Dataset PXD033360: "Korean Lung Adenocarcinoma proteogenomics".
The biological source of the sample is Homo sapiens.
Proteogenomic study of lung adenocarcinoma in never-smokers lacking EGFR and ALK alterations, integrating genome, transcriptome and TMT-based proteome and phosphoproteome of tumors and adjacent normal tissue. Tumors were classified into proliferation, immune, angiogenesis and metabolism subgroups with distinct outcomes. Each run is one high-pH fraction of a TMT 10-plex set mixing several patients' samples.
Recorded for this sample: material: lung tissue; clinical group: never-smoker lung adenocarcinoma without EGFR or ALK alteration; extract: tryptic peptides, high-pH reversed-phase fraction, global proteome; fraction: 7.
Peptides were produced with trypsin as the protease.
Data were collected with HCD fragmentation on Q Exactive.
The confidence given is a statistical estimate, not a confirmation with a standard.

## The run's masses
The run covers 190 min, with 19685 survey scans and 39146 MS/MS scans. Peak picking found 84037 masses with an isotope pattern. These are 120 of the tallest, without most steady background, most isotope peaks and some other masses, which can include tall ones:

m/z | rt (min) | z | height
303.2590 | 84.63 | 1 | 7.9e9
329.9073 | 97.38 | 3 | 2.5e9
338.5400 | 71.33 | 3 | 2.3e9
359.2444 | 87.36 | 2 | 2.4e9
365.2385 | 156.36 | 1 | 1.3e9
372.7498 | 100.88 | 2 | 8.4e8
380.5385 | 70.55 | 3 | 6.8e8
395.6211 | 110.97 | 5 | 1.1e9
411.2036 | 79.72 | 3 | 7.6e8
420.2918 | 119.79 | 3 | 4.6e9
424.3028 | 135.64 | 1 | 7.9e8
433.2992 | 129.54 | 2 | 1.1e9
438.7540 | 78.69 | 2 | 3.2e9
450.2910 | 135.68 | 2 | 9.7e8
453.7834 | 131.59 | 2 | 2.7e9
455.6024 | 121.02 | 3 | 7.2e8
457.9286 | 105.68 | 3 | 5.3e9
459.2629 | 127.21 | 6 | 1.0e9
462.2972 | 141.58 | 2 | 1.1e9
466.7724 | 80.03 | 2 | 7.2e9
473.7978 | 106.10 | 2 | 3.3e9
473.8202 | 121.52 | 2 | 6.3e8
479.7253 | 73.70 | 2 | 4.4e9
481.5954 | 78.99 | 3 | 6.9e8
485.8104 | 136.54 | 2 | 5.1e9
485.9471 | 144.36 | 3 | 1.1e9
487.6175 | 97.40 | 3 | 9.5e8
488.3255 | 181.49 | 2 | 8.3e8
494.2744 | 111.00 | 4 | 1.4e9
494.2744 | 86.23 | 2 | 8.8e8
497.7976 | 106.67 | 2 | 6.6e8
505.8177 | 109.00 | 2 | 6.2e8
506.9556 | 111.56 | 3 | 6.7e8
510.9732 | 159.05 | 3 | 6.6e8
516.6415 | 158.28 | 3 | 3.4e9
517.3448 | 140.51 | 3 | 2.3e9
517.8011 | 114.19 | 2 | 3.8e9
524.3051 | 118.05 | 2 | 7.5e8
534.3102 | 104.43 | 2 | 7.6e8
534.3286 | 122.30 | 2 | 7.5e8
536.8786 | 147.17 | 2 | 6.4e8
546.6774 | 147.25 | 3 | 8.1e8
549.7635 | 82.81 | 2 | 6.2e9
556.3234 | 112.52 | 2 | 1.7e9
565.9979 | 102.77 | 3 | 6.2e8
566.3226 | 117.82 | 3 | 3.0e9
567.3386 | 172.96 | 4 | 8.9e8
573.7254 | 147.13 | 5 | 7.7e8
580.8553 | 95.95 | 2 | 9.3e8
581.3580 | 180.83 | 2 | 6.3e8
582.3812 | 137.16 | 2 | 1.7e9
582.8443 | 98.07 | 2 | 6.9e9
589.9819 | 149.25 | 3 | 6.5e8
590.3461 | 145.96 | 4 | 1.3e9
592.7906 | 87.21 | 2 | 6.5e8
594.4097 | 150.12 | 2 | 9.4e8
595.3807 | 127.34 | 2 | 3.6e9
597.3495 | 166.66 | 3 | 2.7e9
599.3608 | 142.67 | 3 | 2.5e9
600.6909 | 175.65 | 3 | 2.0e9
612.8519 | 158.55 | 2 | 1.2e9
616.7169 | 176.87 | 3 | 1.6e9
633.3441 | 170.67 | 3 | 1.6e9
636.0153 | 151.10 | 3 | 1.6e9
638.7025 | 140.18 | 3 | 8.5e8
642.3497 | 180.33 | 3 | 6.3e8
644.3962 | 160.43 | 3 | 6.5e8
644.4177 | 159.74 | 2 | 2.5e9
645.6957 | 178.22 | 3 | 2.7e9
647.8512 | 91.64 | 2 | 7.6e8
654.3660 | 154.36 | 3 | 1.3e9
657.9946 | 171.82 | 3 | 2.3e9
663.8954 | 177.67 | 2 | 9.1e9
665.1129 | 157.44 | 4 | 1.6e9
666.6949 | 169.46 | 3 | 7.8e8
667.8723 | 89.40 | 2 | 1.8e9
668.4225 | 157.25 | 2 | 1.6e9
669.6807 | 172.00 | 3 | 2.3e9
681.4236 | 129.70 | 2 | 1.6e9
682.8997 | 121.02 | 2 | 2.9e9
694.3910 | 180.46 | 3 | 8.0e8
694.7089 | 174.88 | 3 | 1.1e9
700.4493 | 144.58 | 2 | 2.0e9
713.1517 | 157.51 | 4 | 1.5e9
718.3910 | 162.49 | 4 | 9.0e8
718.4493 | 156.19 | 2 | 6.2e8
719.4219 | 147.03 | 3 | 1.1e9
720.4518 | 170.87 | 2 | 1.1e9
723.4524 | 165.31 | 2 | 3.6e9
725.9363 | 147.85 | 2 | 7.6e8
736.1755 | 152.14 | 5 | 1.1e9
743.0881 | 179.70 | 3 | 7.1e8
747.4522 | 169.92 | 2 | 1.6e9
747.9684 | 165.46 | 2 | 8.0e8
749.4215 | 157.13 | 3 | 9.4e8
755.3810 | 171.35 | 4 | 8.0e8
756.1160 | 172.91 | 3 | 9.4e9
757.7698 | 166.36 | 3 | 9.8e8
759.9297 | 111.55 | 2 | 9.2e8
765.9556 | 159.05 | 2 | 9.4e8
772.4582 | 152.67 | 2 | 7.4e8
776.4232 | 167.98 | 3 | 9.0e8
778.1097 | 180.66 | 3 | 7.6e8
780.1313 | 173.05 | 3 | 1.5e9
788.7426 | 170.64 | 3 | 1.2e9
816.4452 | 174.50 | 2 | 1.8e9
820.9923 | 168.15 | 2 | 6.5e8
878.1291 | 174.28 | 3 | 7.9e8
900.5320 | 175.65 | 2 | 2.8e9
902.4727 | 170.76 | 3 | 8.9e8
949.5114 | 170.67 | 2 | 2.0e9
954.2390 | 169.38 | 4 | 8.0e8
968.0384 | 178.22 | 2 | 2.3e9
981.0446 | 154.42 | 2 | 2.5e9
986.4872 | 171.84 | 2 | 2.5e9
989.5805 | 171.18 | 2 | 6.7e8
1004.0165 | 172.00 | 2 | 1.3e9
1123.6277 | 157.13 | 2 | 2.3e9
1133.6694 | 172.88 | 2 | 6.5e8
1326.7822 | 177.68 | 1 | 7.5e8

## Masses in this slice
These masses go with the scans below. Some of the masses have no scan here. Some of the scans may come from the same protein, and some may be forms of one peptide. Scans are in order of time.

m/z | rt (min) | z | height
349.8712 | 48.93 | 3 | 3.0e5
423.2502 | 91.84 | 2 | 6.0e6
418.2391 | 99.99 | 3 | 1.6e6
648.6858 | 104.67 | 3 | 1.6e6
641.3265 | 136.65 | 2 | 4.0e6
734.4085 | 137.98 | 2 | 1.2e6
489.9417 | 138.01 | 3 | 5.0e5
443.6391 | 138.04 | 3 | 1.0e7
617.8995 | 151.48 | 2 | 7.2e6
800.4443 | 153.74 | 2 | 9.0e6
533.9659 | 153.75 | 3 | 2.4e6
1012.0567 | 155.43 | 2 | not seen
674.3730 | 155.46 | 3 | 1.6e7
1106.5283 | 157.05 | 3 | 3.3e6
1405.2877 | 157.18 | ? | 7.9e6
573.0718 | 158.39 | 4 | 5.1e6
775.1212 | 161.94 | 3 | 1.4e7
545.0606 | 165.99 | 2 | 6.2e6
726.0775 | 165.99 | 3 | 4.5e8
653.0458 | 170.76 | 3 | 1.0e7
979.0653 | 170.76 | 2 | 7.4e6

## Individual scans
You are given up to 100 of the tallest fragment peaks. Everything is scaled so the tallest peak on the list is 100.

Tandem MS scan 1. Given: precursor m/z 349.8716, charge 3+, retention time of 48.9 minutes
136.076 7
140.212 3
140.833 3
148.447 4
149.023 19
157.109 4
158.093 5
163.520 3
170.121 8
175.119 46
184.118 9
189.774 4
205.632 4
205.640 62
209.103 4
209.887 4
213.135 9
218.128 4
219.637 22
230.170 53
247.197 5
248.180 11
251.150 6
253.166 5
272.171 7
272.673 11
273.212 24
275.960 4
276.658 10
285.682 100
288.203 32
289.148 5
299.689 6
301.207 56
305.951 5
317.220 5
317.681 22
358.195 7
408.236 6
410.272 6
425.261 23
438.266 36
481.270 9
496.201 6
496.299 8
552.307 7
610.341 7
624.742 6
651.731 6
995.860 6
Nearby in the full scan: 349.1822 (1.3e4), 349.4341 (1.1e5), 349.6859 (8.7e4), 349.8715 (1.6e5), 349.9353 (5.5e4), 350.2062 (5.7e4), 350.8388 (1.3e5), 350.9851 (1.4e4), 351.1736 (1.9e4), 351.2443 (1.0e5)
Peptide: (+229.16)-AHNAHLR
Probability correct: 99%
Other candidates: none found
Source protein: Leucine zipper putative tumor suppressor 2 (LZTS2, Q9BRK4)
Peaks accounted for: y(1) (175.12), y(2) (288.20), y(3) (425.26), y(3)++ (213.14), y(4) (496.30), y(5) (610.34), b(1) (301.21), b(2) (438.27), b(2)++ (219.64), b(3) (552.31), b(3)++ (276.66), y(1)-H2O (157.11), y(1)-NH3 (158.09), y(3)-NH3 (408.24), a(1) (273.21), a(2) (410.27), internal AH (209.10), internal HL (251.15), cleaved tag (230.17)

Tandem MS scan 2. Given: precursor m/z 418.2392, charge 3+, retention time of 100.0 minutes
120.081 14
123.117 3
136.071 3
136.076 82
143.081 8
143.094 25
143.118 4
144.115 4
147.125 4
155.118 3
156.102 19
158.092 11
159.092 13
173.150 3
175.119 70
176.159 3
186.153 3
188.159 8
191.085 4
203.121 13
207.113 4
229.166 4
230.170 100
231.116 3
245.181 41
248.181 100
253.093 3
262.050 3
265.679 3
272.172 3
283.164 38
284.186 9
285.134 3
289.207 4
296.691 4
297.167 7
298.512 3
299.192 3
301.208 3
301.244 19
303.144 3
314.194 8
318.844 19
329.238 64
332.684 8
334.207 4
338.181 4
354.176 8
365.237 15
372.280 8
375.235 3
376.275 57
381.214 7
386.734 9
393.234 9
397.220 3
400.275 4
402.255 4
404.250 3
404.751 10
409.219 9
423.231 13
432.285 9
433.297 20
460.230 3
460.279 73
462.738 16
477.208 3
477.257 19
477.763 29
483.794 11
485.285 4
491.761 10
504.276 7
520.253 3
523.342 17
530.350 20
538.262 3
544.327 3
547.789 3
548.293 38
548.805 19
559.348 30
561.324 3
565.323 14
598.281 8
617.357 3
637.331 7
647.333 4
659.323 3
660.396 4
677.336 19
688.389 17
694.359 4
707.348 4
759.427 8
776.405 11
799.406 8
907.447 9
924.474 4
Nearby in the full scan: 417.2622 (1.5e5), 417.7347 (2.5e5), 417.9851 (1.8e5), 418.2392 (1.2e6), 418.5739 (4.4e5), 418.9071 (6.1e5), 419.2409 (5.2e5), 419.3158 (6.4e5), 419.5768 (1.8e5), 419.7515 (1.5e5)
Peptide: (+229.16)-VMVEAYRR
Probability correct: 99%
Other candidates: none found
Source protein: Golgin subfamily A member 3 (GOLGA3, Q08378)
Peaks accounted for: y(1) (175.12), y(4) (565.32), y(4)++ (283.16), y(5) (694.36), y(6)++ (397.22), y(7) (924.47), y(7)++ (462.74), b(1) (329.24), b(2) (460.28), b(3) (559.35), b(4) (688.39), b(5) (759.43), y(1)-NH3 (158.09), y(2)-NH3 (314.19), y(3)-NH3 (477.26), y(4)-NH3 (548.29), y(5)-NH3 (677.34), y(6)-NH3 (776.41), y(7)-NH3 (907.45), a(1) (301.24), a(2) (432.29), a(4) (660.40), internal MV-CO (203.12), internal MV (231.12), internal EAYR (520.25), imm. Y (136.08), cleaved tag (230.17)

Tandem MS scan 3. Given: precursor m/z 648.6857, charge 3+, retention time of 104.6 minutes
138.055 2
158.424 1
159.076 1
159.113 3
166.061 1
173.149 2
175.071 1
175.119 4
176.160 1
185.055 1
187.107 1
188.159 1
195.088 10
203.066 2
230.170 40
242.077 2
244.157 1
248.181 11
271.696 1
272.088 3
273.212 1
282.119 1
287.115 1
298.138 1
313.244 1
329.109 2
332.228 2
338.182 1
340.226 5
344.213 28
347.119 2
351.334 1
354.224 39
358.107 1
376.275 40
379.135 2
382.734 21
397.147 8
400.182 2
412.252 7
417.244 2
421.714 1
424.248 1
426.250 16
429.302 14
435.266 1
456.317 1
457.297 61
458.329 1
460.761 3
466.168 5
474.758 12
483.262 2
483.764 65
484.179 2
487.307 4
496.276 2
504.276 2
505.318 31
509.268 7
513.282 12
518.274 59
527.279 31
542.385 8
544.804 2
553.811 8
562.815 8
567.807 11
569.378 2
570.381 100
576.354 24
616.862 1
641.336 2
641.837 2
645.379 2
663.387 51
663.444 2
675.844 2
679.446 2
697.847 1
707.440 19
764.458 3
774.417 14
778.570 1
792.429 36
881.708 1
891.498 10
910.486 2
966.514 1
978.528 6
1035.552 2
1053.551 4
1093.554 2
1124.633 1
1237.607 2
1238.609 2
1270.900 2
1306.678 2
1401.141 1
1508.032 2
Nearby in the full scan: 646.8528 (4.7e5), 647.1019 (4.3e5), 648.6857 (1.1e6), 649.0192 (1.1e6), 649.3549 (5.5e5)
Peptide: (+229.16)-NIIHGSDSVESAEK(+229.16)
Probability correct: 99%
Other candidates: none found
Source protein: Nucleoside diphosphate kinase A (NME1, P15531)
Peaks accounted for: y(1) (376.28), y(2) (505.32), y(3) (576.35), y(4) (663.39), y(5) (792.43), y(6) (891.50), y(7) (978.53), y(8) (1093.55), y(10) (1237.61), b(1) (344.21), b(2) (457.30), b(3) (570.38), b(4) (707.44), b(4)++ (354.22), b(5) (764.46), b(5)++ (382.73), b(6)++ (426.25), b(7) (966.51), b(7)++ (483.76), b(8) (1053.55), b(8)++ (527.28), b(10)++ (641.34), y(2)-H2O (487.31), y(2)-H2O++ (244.16), y(4)-H2O (645.38), y(5)-H2O (774.42), b(6)-H2O++ (417.24), b(7)-H2O++ (474.76), b(8)-H2O++ (518.27), b(9)-H2O++ (567.81), b(11)-H2O++ (675.84), a(2) (429.30), a(3) (542.39), a(4) (679.45), internal SA (159.08), internal SV-CO (159.11), internal SD-CO (175.07), internal SD-H2O (185.06), internal SV (187.11), internal HG (195.09), internal SD (203.07), internal HGS (282.12), internal GSDS (347.12), internal HGSD (397.15), cleaved tag (230.17), b(10)++ 13C (641.84), y(10) 13C (1238.61)

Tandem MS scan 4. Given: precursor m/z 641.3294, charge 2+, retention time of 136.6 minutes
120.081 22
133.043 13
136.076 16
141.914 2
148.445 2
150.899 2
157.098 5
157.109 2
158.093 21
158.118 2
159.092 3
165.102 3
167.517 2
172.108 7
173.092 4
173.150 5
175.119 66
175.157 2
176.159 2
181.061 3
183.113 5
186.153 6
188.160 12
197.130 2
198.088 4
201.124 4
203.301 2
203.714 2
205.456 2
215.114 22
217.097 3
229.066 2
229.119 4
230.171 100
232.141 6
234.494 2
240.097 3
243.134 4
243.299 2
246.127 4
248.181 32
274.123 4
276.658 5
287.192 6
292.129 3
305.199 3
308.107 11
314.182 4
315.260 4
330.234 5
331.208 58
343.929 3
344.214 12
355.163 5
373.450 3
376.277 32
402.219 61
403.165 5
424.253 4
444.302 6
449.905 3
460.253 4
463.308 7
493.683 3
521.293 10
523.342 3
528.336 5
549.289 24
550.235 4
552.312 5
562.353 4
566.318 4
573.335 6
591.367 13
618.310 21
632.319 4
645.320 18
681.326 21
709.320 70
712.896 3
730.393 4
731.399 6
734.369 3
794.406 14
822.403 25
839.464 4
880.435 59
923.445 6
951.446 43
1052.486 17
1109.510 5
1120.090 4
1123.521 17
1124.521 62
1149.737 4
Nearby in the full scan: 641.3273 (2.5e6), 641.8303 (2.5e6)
Peptide: (+229.16)-GDFC(+57.02)IQ(+0.98)VGR
Probability correct: 99%
Other candidates: none found
Source protein: Nucleoside diphosphate kinase A (NME1, P15531) (or a close relative)
Peaks accounted for: y(1) (175.12), y(2) (232.14), y(3) (331.21), y(4) (460.25), y(5) (573.34), y(7) (880.44), b(1) (287.19), b(2) (402.22), b(3) (549.29), b(4) (709.32), b(5) (822.40), b(6) (951.45), y(1)-H2O (157.11), y(1)-NH3 (158.09), y(2)-NH3 (215.11), y(3)-NH3 (314.18), a(3) (521.29), a(4) (681.33), a(5) (794.41), a(6) (923.45), precursor-H2O++ (632.32), internal VG (157.10), internal Q(+0.98)V-CO (201.12), internal Q(+0.98)V (229.12), internal IQ(+0.98) (243.13), internal C(+57.02)I-CO (246.13), internal C(+57.02)I (274.12), internal FC(+57.02) (308.11), internal C(+57.02)IQ(+0.98) (403.17), internal FC(+57.02)IQ(+0.98) (550.24), imm. F (120.08), imm. C(cam) (133.04), cleaved tag (230.17)

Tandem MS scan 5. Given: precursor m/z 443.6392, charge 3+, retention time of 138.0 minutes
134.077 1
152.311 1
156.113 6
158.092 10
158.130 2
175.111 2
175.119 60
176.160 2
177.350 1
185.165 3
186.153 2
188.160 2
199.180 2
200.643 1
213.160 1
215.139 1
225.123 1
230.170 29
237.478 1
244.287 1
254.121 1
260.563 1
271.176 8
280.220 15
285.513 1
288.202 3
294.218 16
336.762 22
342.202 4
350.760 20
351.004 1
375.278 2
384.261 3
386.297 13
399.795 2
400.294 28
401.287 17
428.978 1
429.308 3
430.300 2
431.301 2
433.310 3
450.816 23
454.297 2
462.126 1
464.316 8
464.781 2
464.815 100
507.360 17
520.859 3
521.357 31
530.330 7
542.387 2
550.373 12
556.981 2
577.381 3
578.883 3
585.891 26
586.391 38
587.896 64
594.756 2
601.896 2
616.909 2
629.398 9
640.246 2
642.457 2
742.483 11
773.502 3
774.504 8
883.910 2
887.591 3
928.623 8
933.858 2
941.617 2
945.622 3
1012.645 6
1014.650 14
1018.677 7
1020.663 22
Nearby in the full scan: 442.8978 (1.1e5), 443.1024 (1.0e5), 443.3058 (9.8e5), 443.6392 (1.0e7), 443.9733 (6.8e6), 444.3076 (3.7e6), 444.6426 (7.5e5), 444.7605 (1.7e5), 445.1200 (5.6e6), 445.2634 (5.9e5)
Peptide: (+229.16)-K(+229.16)LVELLR
Probability correct: 90%
Other candidates: (+229.16)-K(+229.16)LVEILR - 5%
Source protein: Lon protease homolog, mitochondrial (LONP1, P36776) (or a close relative)
Peaks accounted for, taking the likeliest candidate: y(1) (175.12), y(2) (288.20), y(3) (401.29), y(4) (530.33), y(5) (629.40), y(6) (742.48), b(1)++ (294.22), b(2)++ (350.76), b(3)++ (400.29), b(4) (928.62), b(4)++ (464.82), b(5)++ (521.36), y(1)-NH3 (158.09), y(2)-NH3 (271.18), y(3)-NH3 (384.26), internal LV-CO (185.17), internal LV (213.16), internal LVE (342.20), cleaved tag (230.17)

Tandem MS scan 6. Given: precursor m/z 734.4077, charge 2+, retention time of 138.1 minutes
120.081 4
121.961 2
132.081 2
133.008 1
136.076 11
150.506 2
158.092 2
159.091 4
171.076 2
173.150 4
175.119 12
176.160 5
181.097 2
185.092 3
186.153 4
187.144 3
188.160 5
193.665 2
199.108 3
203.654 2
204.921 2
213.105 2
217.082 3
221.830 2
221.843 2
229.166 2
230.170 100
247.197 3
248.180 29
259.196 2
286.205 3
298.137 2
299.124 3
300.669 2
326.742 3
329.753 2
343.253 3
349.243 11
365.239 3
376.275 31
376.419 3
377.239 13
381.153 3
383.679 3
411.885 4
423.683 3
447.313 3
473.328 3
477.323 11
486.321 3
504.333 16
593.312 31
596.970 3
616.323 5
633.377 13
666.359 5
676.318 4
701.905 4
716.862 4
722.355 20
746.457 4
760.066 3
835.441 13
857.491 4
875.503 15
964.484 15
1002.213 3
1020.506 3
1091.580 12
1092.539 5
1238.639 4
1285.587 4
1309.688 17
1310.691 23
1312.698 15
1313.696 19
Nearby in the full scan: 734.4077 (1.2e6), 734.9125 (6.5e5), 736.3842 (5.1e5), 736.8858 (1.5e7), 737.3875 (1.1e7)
Peptide: (+229.16)-FTDELEQK(+229.16)
Probability correct: 99%
Other candidates: none found
Source protein: tRNA selenocysteine 1-associated protein 1 (TRNAU1AP, Q9NX07)
Peaks accounted for: y(1) (376.28), y(2) (504.33), y(3) (633.38), y(4) (746.46), y(5) (875.50), y(7) (1091.58), b(1) (377.24), b(3) (593.31), b(4) (722.36), b(5) (835.44), b(6) (964.48), b(7) (1092.54), y(2)-H2O (486.32), y(5)-H2O (857.49), a(1) (349.24), imm. F (120.08), cleaved tag (230.17)

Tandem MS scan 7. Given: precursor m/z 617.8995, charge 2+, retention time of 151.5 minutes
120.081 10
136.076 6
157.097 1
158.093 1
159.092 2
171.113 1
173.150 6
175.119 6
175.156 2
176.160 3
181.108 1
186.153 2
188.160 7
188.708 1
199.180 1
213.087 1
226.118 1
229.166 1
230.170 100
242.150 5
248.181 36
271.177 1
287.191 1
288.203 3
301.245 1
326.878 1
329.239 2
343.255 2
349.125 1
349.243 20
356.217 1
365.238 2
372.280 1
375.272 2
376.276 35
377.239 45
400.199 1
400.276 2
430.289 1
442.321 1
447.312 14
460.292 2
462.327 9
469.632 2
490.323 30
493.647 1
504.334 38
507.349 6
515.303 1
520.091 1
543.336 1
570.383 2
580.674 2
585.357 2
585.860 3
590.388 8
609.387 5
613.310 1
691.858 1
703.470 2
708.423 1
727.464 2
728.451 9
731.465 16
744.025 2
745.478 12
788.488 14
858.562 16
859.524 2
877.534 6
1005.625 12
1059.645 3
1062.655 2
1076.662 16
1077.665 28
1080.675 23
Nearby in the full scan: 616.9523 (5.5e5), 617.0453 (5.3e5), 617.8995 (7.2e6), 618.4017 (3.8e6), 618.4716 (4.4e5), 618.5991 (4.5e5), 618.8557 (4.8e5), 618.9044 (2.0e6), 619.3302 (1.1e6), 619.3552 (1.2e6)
Peptide: (+229.16)-FLQLGAK(+229.16)
Probability correct: 95%
Other candidates: none found
Source protein: Mitochondrial inner membrane m-AAA protease component paraplegin (SPG7, Q9UQ90)
Peaks accounted for: y(1) (376.28), y(2) (447.31), y(3) (504.33), y(5) (745.48), y(6) (858.56), b(1) (377.24), b(2) (490.32), b(4) (731.47), b(5) (788.49), b(6) (859.52), y(2)-NH3 (430.29), y(5)-NH3 (728.45), a(1) (349.24), a(2) (462.33), a(3) (590.39), a(4) (703.47), precursor-NH3++ (609.39), internal LG (171.11), internal LQ (242.15), imm. F (120.08), cleaved tag (230.17)

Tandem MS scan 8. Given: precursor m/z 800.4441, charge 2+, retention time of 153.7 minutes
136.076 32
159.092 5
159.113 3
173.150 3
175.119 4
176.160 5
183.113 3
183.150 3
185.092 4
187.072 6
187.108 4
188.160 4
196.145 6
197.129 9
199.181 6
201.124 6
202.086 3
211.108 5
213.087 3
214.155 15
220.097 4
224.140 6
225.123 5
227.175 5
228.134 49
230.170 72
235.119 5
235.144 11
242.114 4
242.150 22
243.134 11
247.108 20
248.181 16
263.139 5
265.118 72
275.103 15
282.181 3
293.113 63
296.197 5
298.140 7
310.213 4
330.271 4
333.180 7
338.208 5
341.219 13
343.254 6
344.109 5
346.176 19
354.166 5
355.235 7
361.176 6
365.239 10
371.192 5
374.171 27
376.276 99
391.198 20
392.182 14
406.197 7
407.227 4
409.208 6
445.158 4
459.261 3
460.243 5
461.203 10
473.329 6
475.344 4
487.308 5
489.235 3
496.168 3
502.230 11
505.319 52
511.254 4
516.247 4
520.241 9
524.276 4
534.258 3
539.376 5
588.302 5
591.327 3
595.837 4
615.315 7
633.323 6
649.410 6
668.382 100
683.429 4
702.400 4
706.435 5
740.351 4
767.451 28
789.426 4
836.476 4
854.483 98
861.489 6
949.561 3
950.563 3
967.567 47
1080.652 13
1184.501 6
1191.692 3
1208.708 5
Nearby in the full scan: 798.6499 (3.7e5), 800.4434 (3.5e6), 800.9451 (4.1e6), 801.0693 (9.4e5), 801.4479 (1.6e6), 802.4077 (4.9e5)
Peptide: EYVQLISVYEK(+229.16)
Probability correct: 99%
Other candidates: none found
Source protein: Olfactomedin-4 (OLFM4, Q6UX06)
Peaks accounted for: y(1) (376.28), y(2) (505.32), y(3) (668.38), y(4) (767.45), y(5) (854.48), y(6) (967.57), y(7) (1080.65), y(8) (1208.71), b(2) (293.11), b(3) (392.18), b(4) (520.24), b(5) (633.32), y(2)-H2O (487.31), y(5)-H2O (836.48), y(6)-H2O (949.56), y(8)-NH3 (1191.69), b(2)-H2O (275.10), b(3)-H2O (374.17), b(4)-H2O (502.23), b(5)-H2O (615.32), a(2) (265.12), internal SV-CO (159.11), internal IS-H2O (183.11), internal SV (187.11), internal LI-CO (199.18), internal IS (201.12), internal QL-CO (214.16), internal LI (227.18), internal VQ (228.13), internal YV-CO (235.14), internal QL (242.15), internal YV (263.14), internal VQL (341.22), internal QLI (355.24), internal YVQ (391.20), imm. Y (136.08), cleaved tag (230.17), y(6)-H2O 13C (950.56)

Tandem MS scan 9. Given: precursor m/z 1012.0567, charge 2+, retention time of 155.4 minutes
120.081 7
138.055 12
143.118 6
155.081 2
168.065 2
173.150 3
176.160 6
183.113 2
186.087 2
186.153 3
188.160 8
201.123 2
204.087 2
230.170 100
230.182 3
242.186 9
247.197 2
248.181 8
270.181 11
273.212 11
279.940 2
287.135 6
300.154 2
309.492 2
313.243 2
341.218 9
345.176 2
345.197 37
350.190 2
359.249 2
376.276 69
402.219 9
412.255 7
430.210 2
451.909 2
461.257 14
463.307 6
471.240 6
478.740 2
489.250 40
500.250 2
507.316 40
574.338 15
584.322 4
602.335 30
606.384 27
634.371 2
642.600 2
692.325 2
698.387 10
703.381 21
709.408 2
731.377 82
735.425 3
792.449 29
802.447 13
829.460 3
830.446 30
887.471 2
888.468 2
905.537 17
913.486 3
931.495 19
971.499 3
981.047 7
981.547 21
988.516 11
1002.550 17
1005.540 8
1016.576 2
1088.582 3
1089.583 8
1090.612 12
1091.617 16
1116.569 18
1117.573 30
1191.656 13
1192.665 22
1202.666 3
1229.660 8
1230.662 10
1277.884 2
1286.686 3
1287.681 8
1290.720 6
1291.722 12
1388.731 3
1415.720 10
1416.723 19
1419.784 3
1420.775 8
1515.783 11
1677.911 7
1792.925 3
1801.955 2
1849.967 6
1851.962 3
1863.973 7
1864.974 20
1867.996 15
Peptide: (+229.16)-DGSLEVTGQLGEVMK(+229.16) via the M+2 peak
Probability correct: 99%
Other candidates: none found
Source protein: Lon protease homolog, mitochondrial (LONP1, P36776)
Peaks accounted for: y(1) (376.28), y(2) (507.32), y(3) (606.38), y(4) (735.43), y(5) (792.45), y(6) (905.54), y(8) (1090.61), y(9) (1191.66), y(10) (1290.72), b(1) (345.20), b(2) (402.22), b(3) (489.25), b(4) (602.34), b(5) (731.38), b(6) (830.45), b(7) (931.50), b(8) (988.52), b(9) (1116.57), b(10) (1229.66), b(11) (1286.69), b(12) (1415.72), y(1)-NH3 (359.25), b(3)-H2O (471.24), b(4)-H2O (584.32), b(7)-H2O (913.49), a(3) (461.26), a(4) (574.34), a(5) (703.38), a(6) (802.45), a(9) (1088.58), internal SL-H2O (183.11), internal GQ (186.09), internal SL (201.12), internal TGQ (287.14), internal LGE (300.15), cleaved tag (230.17), a(9) 13C (1089.58), y(8) 13C (1091.62), b(9) 13C (1117.57), y(9) 13C (1192.67), b(10) 13C (1230.66), b(11) 13C (1287.68), y(10) 13C (1291.72), b(12) 13C (1416.72)

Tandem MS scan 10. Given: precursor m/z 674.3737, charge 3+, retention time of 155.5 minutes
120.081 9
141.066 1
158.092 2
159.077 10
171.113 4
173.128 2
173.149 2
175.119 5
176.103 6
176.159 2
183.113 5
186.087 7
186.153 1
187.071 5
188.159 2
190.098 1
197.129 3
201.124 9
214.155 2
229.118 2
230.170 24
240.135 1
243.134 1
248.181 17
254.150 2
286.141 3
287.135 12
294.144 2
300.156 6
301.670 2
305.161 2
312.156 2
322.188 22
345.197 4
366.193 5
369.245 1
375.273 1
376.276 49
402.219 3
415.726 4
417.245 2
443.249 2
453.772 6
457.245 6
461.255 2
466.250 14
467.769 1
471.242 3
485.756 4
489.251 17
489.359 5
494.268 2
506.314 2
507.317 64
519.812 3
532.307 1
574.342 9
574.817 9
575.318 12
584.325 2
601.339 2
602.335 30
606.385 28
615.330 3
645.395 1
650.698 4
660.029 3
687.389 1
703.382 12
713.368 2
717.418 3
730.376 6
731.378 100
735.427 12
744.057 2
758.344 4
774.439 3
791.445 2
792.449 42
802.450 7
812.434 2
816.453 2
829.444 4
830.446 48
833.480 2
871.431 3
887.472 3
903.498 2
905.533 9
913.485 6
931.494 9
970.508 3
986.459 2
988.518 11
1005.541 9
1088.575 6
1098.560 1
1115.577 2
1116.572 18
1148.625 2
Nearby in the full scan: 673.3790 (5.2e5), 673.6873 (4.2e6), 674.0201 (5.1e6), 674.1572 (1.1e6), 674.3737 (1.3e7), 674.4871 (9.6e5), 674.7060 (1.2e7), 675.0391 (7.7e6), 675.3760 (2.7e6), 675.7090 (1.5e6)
Peptide: (+229.16)-DGSLEVTGQLGEVMK(+229.16)
Probability correct: 99%
Other candidates: none found
Source protein: Lon protease homolog, mitochondrial (LONP1, P36776)
Peaks accounted for: y(1) (376.28), y(2) (507.32), y(3) (606.39), y(4) (735.43), y(5) (792.45), y(6) (905.53), b(1) (345.20), b(2) (402.22), b(3) (489.25), b(4) (602.34), b(5) (731.38), b(6) (830.45), b(7) (931.49), b(8) (988.52), b(9) (1116.57), y(4)-H2O (717.42), y(5)-H2O (774.44), b(3)-H2O (471.24), b(4)-H2O (584.33), b(5)-H2O (713.37), b(6)-H2O (812.43), b(7)-H2O (913.49), b(8)-H2O (970.51), b(9)-H2O (1098.56), a(3) (461.26), a(4) (574.34), a(5) (703.38), a(6) (802.45), a(7) (903.50), a(9) (1088.58), internal TG-H2O (141.07), internal GQ-CO (158.09), internal TG (159.08), internal LG (171.11), internal SL-CO (173.13), internal SL-H2O (183.11), internal GQ (186.09), internal GE (187.07), internal SL (201.12), internal EV (229.12), internal LE (243.13), internal GEV (286.14), internal TGQ (287.14), internal LGE (300.16), internal LEVT (443.25), cleaved tag (230.17)

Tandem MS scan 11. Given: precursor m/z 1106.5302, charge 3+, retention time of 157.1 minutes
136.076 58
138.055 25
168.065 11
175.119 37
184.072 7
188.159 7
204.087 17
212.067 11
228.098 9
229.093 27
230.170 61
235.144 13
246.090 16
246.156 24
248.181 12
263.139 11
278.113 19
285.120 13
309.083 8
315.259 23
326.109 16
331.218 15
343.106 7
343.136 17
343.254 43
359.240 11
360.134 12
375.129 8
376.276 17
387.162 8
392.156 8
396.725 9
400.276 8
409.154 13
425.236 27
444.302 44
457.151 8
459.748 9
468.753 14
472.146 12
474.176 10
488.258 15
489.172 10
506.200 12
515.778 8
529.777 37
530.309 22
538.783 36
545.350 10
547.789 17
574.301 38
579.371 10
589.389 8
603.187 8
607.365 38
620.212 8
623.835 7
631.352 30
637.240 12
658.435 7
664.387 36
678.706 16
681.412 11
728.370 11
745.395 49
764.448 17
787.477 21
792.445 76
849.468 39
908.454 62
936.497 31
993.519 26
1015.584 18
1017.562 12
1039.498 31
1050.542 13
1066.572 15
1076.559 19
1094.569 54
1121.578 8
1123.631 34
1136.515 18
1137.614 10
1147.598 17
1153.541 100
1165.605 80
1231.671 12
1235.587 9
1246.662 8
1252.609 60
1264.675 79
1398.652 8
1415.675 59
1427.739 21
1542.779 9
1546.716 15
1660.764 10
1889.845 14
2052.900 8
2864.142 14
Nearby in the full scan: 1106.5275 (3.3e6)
Peptide: (+229.16)-ITYGQGSGTAVYNNNMYVNMYNTGNIAR via the M+2 peak
Probability correct: 80%
Other candidates: (+229.16)-ITYGQGSGTAVYN(+0.98)NNMYVNMYNTGNIAR via the M+1 peak - 5%; (+229.16)-ITYGQGSGTAVYNN(+0.98)NMYVNMYNTGNIAR via the M+1 peak - 5%
Source protein: Olfactomedin-4 (OLFM4, Q6UX06)
Peaks accounted for, taking the likeliest candidate: y(1) (175.12), y(2) (246.16), y(3) (359.24), y(5) (530.31), y(6) (631.35), y(7) (745.40), y(8) (908.45), y(9) (1039.50), y(10) (1153.54), y(11) (1252.61), y(12) (1415.68), y(13) (1546.72), y(14) (1660.76), b(1) (343.25), b(2) (444.30), b(3) (607.37), b(4) (664.39), b(5) (792.45), b(6) (849.47), b(7) (936.50), b(8) (993.52), b(9) (1094.57), b(10) (1165.61), b(11) (1264.68), b(12) (1427.74), y(7)-NH3 (728.37), y(10)-NH3 (1136.52), y(11)-NH3 (1235.59), y(12)-NH3 (1398.65), b(9)-H2O (1076.56), b(10)-H2O (1147.60), b(11)-H2O (1246.66), a(1) (315.26), a(3) (579.37), a(5) (764.45), a(9) (1066.57), a(10) (1137.61), internal NN (229.09), internal VY-CO (235.14), internal NM (246.09), internal VY (263.14), internal YN (278.11), internal NNN (343.14), internal NNM (360.13), internal NTGN (387.16), internal YNN (392.16), internal NMY (409.15), internal NNNM (474.18), internal YNNN (506.20), imm. Y (136.08), cleaved tag (230.17)

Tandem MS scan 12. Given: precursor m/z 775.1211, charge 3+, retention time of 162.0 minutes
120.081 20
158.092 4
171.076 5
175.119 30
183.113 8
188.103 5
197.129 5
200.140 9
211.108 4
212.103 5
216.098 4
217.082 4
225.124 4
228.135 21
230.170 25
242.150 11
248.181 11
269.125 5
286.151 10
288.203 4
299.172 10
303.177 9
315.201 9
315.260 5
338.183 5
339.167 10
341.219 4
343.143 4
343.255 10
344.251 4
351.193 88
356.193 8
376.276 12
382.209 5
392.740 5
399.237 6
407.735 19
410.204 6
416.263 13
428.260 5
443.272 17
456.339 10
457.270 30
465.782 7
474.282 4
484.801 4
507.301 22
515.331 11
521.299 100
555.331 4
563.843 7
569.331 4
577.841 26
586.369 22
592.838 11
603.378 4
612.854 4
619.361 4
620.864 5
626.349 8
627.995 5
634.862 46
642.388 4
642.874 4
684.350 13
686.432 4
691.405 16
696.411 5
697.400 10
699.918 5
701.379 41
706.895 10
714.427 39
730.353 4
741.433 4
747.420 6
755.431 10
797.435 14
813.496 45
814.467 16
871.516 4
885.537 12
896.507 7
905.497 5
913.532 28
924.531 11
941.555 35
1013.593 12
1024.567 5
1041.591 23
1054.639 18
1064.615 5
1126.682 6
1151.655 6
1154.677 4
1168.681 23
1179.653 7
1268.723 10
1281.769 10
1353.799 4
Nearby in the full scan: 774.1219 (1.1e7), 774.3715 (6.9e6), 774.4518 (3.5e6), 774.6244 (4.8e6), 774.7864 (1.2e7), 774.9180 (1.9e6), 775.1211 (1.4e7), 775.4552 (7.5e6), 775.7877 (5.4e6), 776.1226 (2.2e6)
Peptide: (+229.16)-READLVQLNLQVQAVLQR via the M+1 peak
Probability correct: 99%
Other candidates: none found
Source protein: Golgin subfamily A member 3 (GOLGA3, Q08378)
Peaks accounted for: y(1) (175.12), y(2) (303.18), y(3) (416.26), y(4) (515.33), y(5) (586.37), y(6) (714.43), y(7) (813.50), y(8) (941.56), y(9) (1054.64), y(10) (1168.68), y(11) (1281.77), b(4) (701.38), b(4)++ (351.19), b(5) (814.47), b(5)++ (407.74), b(6) (913.53), b(6)++ (457.27), b(7) (1041.59), b(7)++ (521.30), b(8) (1154.68), b(8)++ (577.84), b(9) (1268.72), b(9)++ (634.86), b(10)++ (691.41), b(11)++ (755.43), y(1)-NH3 (158.09), y(2)-NH3 (286.15), y(3)-NH3 (399.24), y(6)-NH3 (697.40), y(8)-NH3 (924.53), y(10)-NH3 (1151.66), b(3)-NH3 (569.33), b(4)-NH3 (684.35), b(5)-NH3 (797.44), b(6)-NH3 (896.51), b(7)-NH3 (1024.57), b(9)-NH3++ (626.35), a(6) (885.54), a(7) (1013.59), a(8) (1126.68), internal VQ-CO (200.14), internal VQ (228.14), internal QL (242.15), internal VQA (299.17), internal LVQ (341.22), internal QLN (356.19), cleaved tag (230.17)

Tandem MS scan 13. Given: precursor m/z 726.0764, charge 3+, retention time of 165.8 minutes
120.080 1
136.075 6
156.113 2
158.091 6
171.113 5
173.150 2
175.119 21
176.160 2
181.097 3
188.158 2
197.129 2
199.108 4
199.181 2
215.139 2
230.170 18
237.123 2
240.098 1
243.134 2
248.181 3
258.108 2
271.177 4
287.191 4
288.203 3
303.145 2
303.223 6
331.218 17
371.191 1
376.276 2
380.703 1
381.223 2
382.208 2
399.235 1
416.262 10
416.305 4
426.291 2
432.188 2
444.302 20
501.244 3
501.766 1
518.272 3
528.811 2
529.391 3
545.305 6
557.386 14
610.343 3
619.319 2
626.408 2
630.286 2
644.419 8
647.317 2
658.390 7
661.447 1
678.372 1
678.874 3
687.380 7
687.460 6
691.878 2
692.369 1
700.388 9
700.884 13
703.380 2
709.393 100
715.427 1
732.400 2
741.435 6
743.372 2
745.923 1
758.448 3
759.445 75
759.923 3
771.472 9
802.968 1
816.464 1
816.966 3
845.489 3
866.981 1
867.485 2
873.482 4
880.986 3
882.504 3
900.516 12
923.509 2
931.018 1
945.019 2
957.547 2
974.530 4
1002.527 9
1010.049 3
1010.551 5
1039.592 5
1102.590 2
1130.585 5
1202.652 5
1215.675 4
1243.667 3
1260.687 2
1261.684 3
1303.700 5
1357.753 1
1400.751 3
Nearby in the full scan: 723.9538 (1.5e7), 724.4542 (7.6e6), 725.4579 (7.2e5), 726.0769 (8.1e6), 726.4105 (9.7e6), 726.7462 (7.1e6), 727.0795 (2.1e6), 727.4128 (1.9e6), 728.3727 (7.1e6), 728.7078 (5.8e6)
Peptide: (+229.16)-TLLSDPTYRELIEQLR
Probability correct: 99%
Other candidates: none found
Source protein: Stress-induced-phosphoprotein 1 (STIP1, P31948)
Peaks accounted for: y(1) (175.12), y(2) (288.20), y(3) (416.26), y(4) (545.31), y(5) (658.39), y(6) (771.47), y(7) (900.52), y(8)++ (528.81), y(9)++ (610.34), y(11)++ (709.39), y(15)++ (923.51), b(1) (331.22), b(2) (444.30), b(3) (557.39), b(4) (644.42), b(5) (759.45), b(7) (957.55), b(10)++ (703.38), b(11)++ (759.92), b(12)++ (816.46), b(13)++ (880.99), b(14)++ (945.02), y(1)-NH3 (158.09), y(2)-NH3 (271.18), y(3)-NH3 (399.24), y(7)-H2O (882.50), y(8)-NH3 (1039.59), y(9)-NH3 (1202.65), y(10)-NH3 (1303.70), y(11)-NH3 (1400.75), y(11)-H2O++ (700.39), y(11)-NH3++ (700.88), b(2)-H2O (426.29), b(4)-H2O (626.41), b(5)-H2O (741.44), b(8)-H2O (1102.59), a(1) (303.22), a(2) (416.31), a(3) (529.39), internal PT-CO (171.11), internal PT-H2O (181.10), internal PT (199.11), internal EL-CO (215.14), internal EQ-H2O (240.10), internal EL (243.13), internal EQ (258.11), internal IEQ (371.19), internal PTYR (518.27), internal PTYRE (647.32), imm. Y (136.08), cleaved tag (230.17), b(12)++ 13C (816.97)

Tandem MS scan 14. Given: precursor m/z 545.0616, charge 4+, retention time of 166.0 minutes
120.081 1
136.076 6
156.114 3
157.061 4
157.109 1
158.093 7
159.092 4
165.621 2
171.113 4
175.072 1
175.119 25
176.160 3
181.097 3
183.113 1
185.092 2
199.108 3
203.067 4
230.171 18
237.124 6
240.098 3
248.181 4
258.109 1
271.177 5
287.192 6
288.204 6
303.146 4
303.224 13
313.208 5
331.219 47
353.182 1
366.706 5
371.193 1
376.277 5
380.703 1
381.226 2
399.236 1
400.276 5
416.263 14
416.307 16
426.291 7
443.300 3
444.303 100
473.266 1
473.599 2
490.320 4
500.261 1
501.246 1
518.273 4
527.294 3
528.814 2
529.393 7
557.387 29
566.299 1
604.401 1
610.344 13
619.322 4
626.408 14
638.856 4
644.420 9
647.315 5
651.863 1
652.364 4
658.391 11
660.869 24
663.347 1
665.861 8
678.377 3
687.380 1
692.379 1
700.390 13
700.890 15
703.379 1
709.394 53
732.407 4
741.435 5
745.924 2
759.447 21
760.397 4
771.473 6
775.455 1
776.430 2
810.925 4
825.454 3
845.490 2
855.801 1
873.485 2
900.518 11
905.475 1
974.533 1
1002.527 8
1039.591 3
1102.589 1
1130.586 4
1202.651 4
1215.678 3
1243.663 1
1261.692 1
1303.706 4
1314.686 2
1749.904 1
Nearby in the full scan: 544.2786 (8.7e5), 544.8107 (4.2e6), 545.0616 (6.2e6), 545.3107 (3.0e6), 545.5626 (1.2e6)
Peptide: (+229.16)-TLLSDPTYRELIEQLR via the M+1 peak
Probability correct: 99%
Other candidates: none found
Source protein: Stress-induced-phosphoprotein 1 (STIP1, P31948)
Peaks accounted for: y(1) (175.12), y(2) (288.20), y(3) (416.26), y(5) (658.39), y(6) (771.47), y(7) (900.52), y(8)++ (528.81), y(9)++ (610.34), y(10)++ (660.87), y(11)++ (709.39), y(11)+++ (473.27), b(1) (331.22), b(2) (444.30), b(3) (557.39), b(4) (644.42), b(5) (759.45), b(9)++ (638.86), b(10)++ (703.38), y(1)-H2O (157.11), y(1)-NH3 (158.09), y(2)-NH3 (271.18), y(3)-NH3 (399.24), y(4)-H2O (527.29), y(8)-NH3 (1039.59), y(9)-NH3 (1202.65), y(10)-NH3 (1303.71), y(10)-H2O++ (651.86), y(11)-H2O++ (700.39), b(2)-H2O (426.29), b(4)-H2O (626.41), b(5)-H2O (741.44), a(1) (303.22), a(2) (416.31), a(3) (529.39), internal PT-CO (171.11), internal SD-CO (175.07), internal PT-H2O (181.10), internal PT (199.11), internal SD (203.07), internal EQ-H2O (240.10), internal EQ (258.11), internal IEQ-H2O (353.18), internal IEQ (371.19), internal PTYR (518.27), internal PTYRE (647.32), internal PTYREL (760.40), imm. Y (136.08), cleaved tag (230.17), y(11)+++ 13C (473.60), y(10)-H2O++ 13C (652.36), y(11)-H2O++ 13C (700.89)

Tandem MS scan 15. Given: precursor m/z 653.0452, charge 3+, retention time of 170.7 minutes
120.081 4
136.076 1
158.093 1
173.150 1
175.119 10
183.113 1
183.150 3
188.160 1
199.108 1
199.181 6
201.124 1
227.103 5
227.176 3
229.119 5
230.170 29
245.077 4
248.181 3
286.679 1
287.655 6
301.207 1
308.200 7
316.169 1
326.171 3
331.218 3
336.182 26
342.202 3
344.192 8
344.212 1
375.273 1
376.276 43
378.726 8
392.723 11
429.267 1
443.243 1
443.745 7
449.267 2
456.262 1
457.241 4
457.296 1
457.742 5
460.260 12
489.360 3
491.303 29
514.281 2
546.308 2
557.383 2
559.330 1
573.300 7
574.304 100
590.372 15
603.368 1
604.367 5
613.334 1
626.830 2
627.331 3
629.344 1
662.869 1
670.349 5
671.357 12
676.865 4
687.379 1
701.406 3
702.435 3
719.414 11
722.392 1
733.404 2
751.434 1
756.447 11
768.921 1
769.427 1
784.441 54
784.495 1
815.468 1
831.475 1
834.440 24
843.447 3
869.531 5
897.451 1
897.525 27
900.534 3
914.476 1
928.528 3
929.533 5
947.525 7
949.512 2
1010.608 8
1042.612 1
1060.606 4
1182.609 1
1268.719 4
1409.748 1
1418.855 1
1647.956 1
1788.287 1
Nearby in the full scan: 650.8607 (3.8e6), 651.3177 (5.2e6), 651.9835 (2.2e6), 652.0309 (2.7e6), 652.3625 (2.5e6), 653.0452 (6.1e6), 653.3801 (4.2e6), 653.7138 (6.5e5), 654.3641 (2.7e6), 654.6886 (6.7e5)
Peptide: (+229.16)-TENPLILIDEVDK(+229.16)
Probability correct: 99%
Other candidates: none found
Source protein: Lon protease homolog, mitochondrial (LONP1, P36776)
Peaks accounted for: y(1) (376.28), y(2) (491.30), y(3) (590.37), y(4) (719.41), y(5) (834.44), y(6) (947.53), y(7) (1060.61), b(1) (331.22), b(2) (460.26), b(3) (574.30), b(4) (671.36), b(5) (784.44), b(6) (897.53), b(7) (1010.61), y(4)-H2O (701.41), a(3) (546.31), a(5) (756.45), a(6) (869.53), internal LI-CO (199.18), internal ID-CO (201.12), internal LI (227.18), internal ID (229.12), internal DE (245.08), internal LID (342.20), cleaved tag (230.17)

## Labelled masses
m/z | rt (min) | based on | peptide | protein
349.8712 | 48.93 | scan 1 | (+229.16)-AHNAHLR | LZTS2
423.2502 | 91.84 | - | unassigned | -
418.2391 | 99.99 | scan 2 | (+229.16)-VMVEAYRR | GOLGA3
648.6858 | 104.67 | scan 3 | (+229.16)-NIIHGSDSVESAEK(+229.16) | NME1
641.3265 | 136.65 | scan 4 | (+229.16)-GDFC(+57.02)IQ(+0.98)VGR | NME1 (or a close relative)
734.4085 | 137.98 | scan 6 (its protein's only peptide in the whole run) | (+229.16)-FTDELEQK(+229.16) | TRNAU1AP (rests on one peptide)
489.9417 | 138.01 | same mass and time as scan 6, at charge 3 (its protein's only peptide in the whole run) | (+229.16)-FTDELEQK(+229.16) | TRNAU1AP (rests on one peptide)
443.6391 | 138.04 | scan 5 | (+229.16)-K(+229.16)LVELLR | LONP1 (or a close relative)
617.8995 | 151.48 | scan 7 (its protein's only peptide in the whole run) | (+229.16)-FLQLGAK(+229.16) | SPG7 (rests on one peptide)
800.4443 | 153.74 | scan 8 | EYVQLISVYEK(+229.16) | OLFM4
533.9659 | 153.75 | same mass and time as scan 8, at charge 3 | EYVQLISVYEK(+229.16) | OLFM4
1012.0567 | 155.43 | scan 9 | (+229.16)-DGSLEVTGQLGEVMK(+229.16) via the M+2 peak | LONP1
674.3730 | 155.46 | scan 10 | (+229.16)-DGSLEVTGQLGEVMK(+229.16) | LONP1
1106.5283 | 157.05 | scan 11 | (+229.16)-ITYGQGSGTAVYNNNMYVNMYNTGNIAR via the M+2 peak (uncertain) | OLFM4
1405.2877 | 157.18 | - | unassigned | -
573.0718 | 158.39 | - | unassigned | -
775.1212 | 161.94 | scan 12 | (+229.16)-READLVQLNLQVQAVLQR via the M+1 peak | GOLGA3
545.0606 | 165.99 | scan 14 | (+229.16)-TLLSDPTYRELIEQLR via the M+1 peak | STIP1
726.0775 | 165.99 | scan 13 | (+229.16)-TLLSDPTYRELIEQLR | STIP1
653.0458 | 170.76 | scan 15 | (+229.16)-TENPLILIDEVDK(+229.16) | LONP1
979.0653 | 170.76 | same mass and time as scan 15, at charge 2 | (+229.16)-TENPLILIDEVDK(+229.16) | LONP1

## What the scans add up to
- Scans 2 and 12: 2 peptides of Golgin subfamily A member 3 (GOLGA3, Q08378). These scans cover residues 850-857 and 1145-1162 of its 1498 residues.
- Scans 3 and 4: 2 peptides of Nucleoside diphosphate kinase A (NME1, P15531). These scans cover residues 106-128 of its 152 residues. 1 of the peptides could also come from a close relative.
- Scans 5, 9, 10 and 15: 3 peptides of Lon protease homolog, mitochondrial (LONP1, P36776). These scans cover residues 148-154, 582-594 and 797-811 of its 959 residues. 1 of the peptides could also come from a close relative.
- Scans 8 and 11: 2 peptides of Olfactomedin-4 (OLFM4, Q6UX06). These scans cover residues 122-132 and 323-350 of its 510 residues.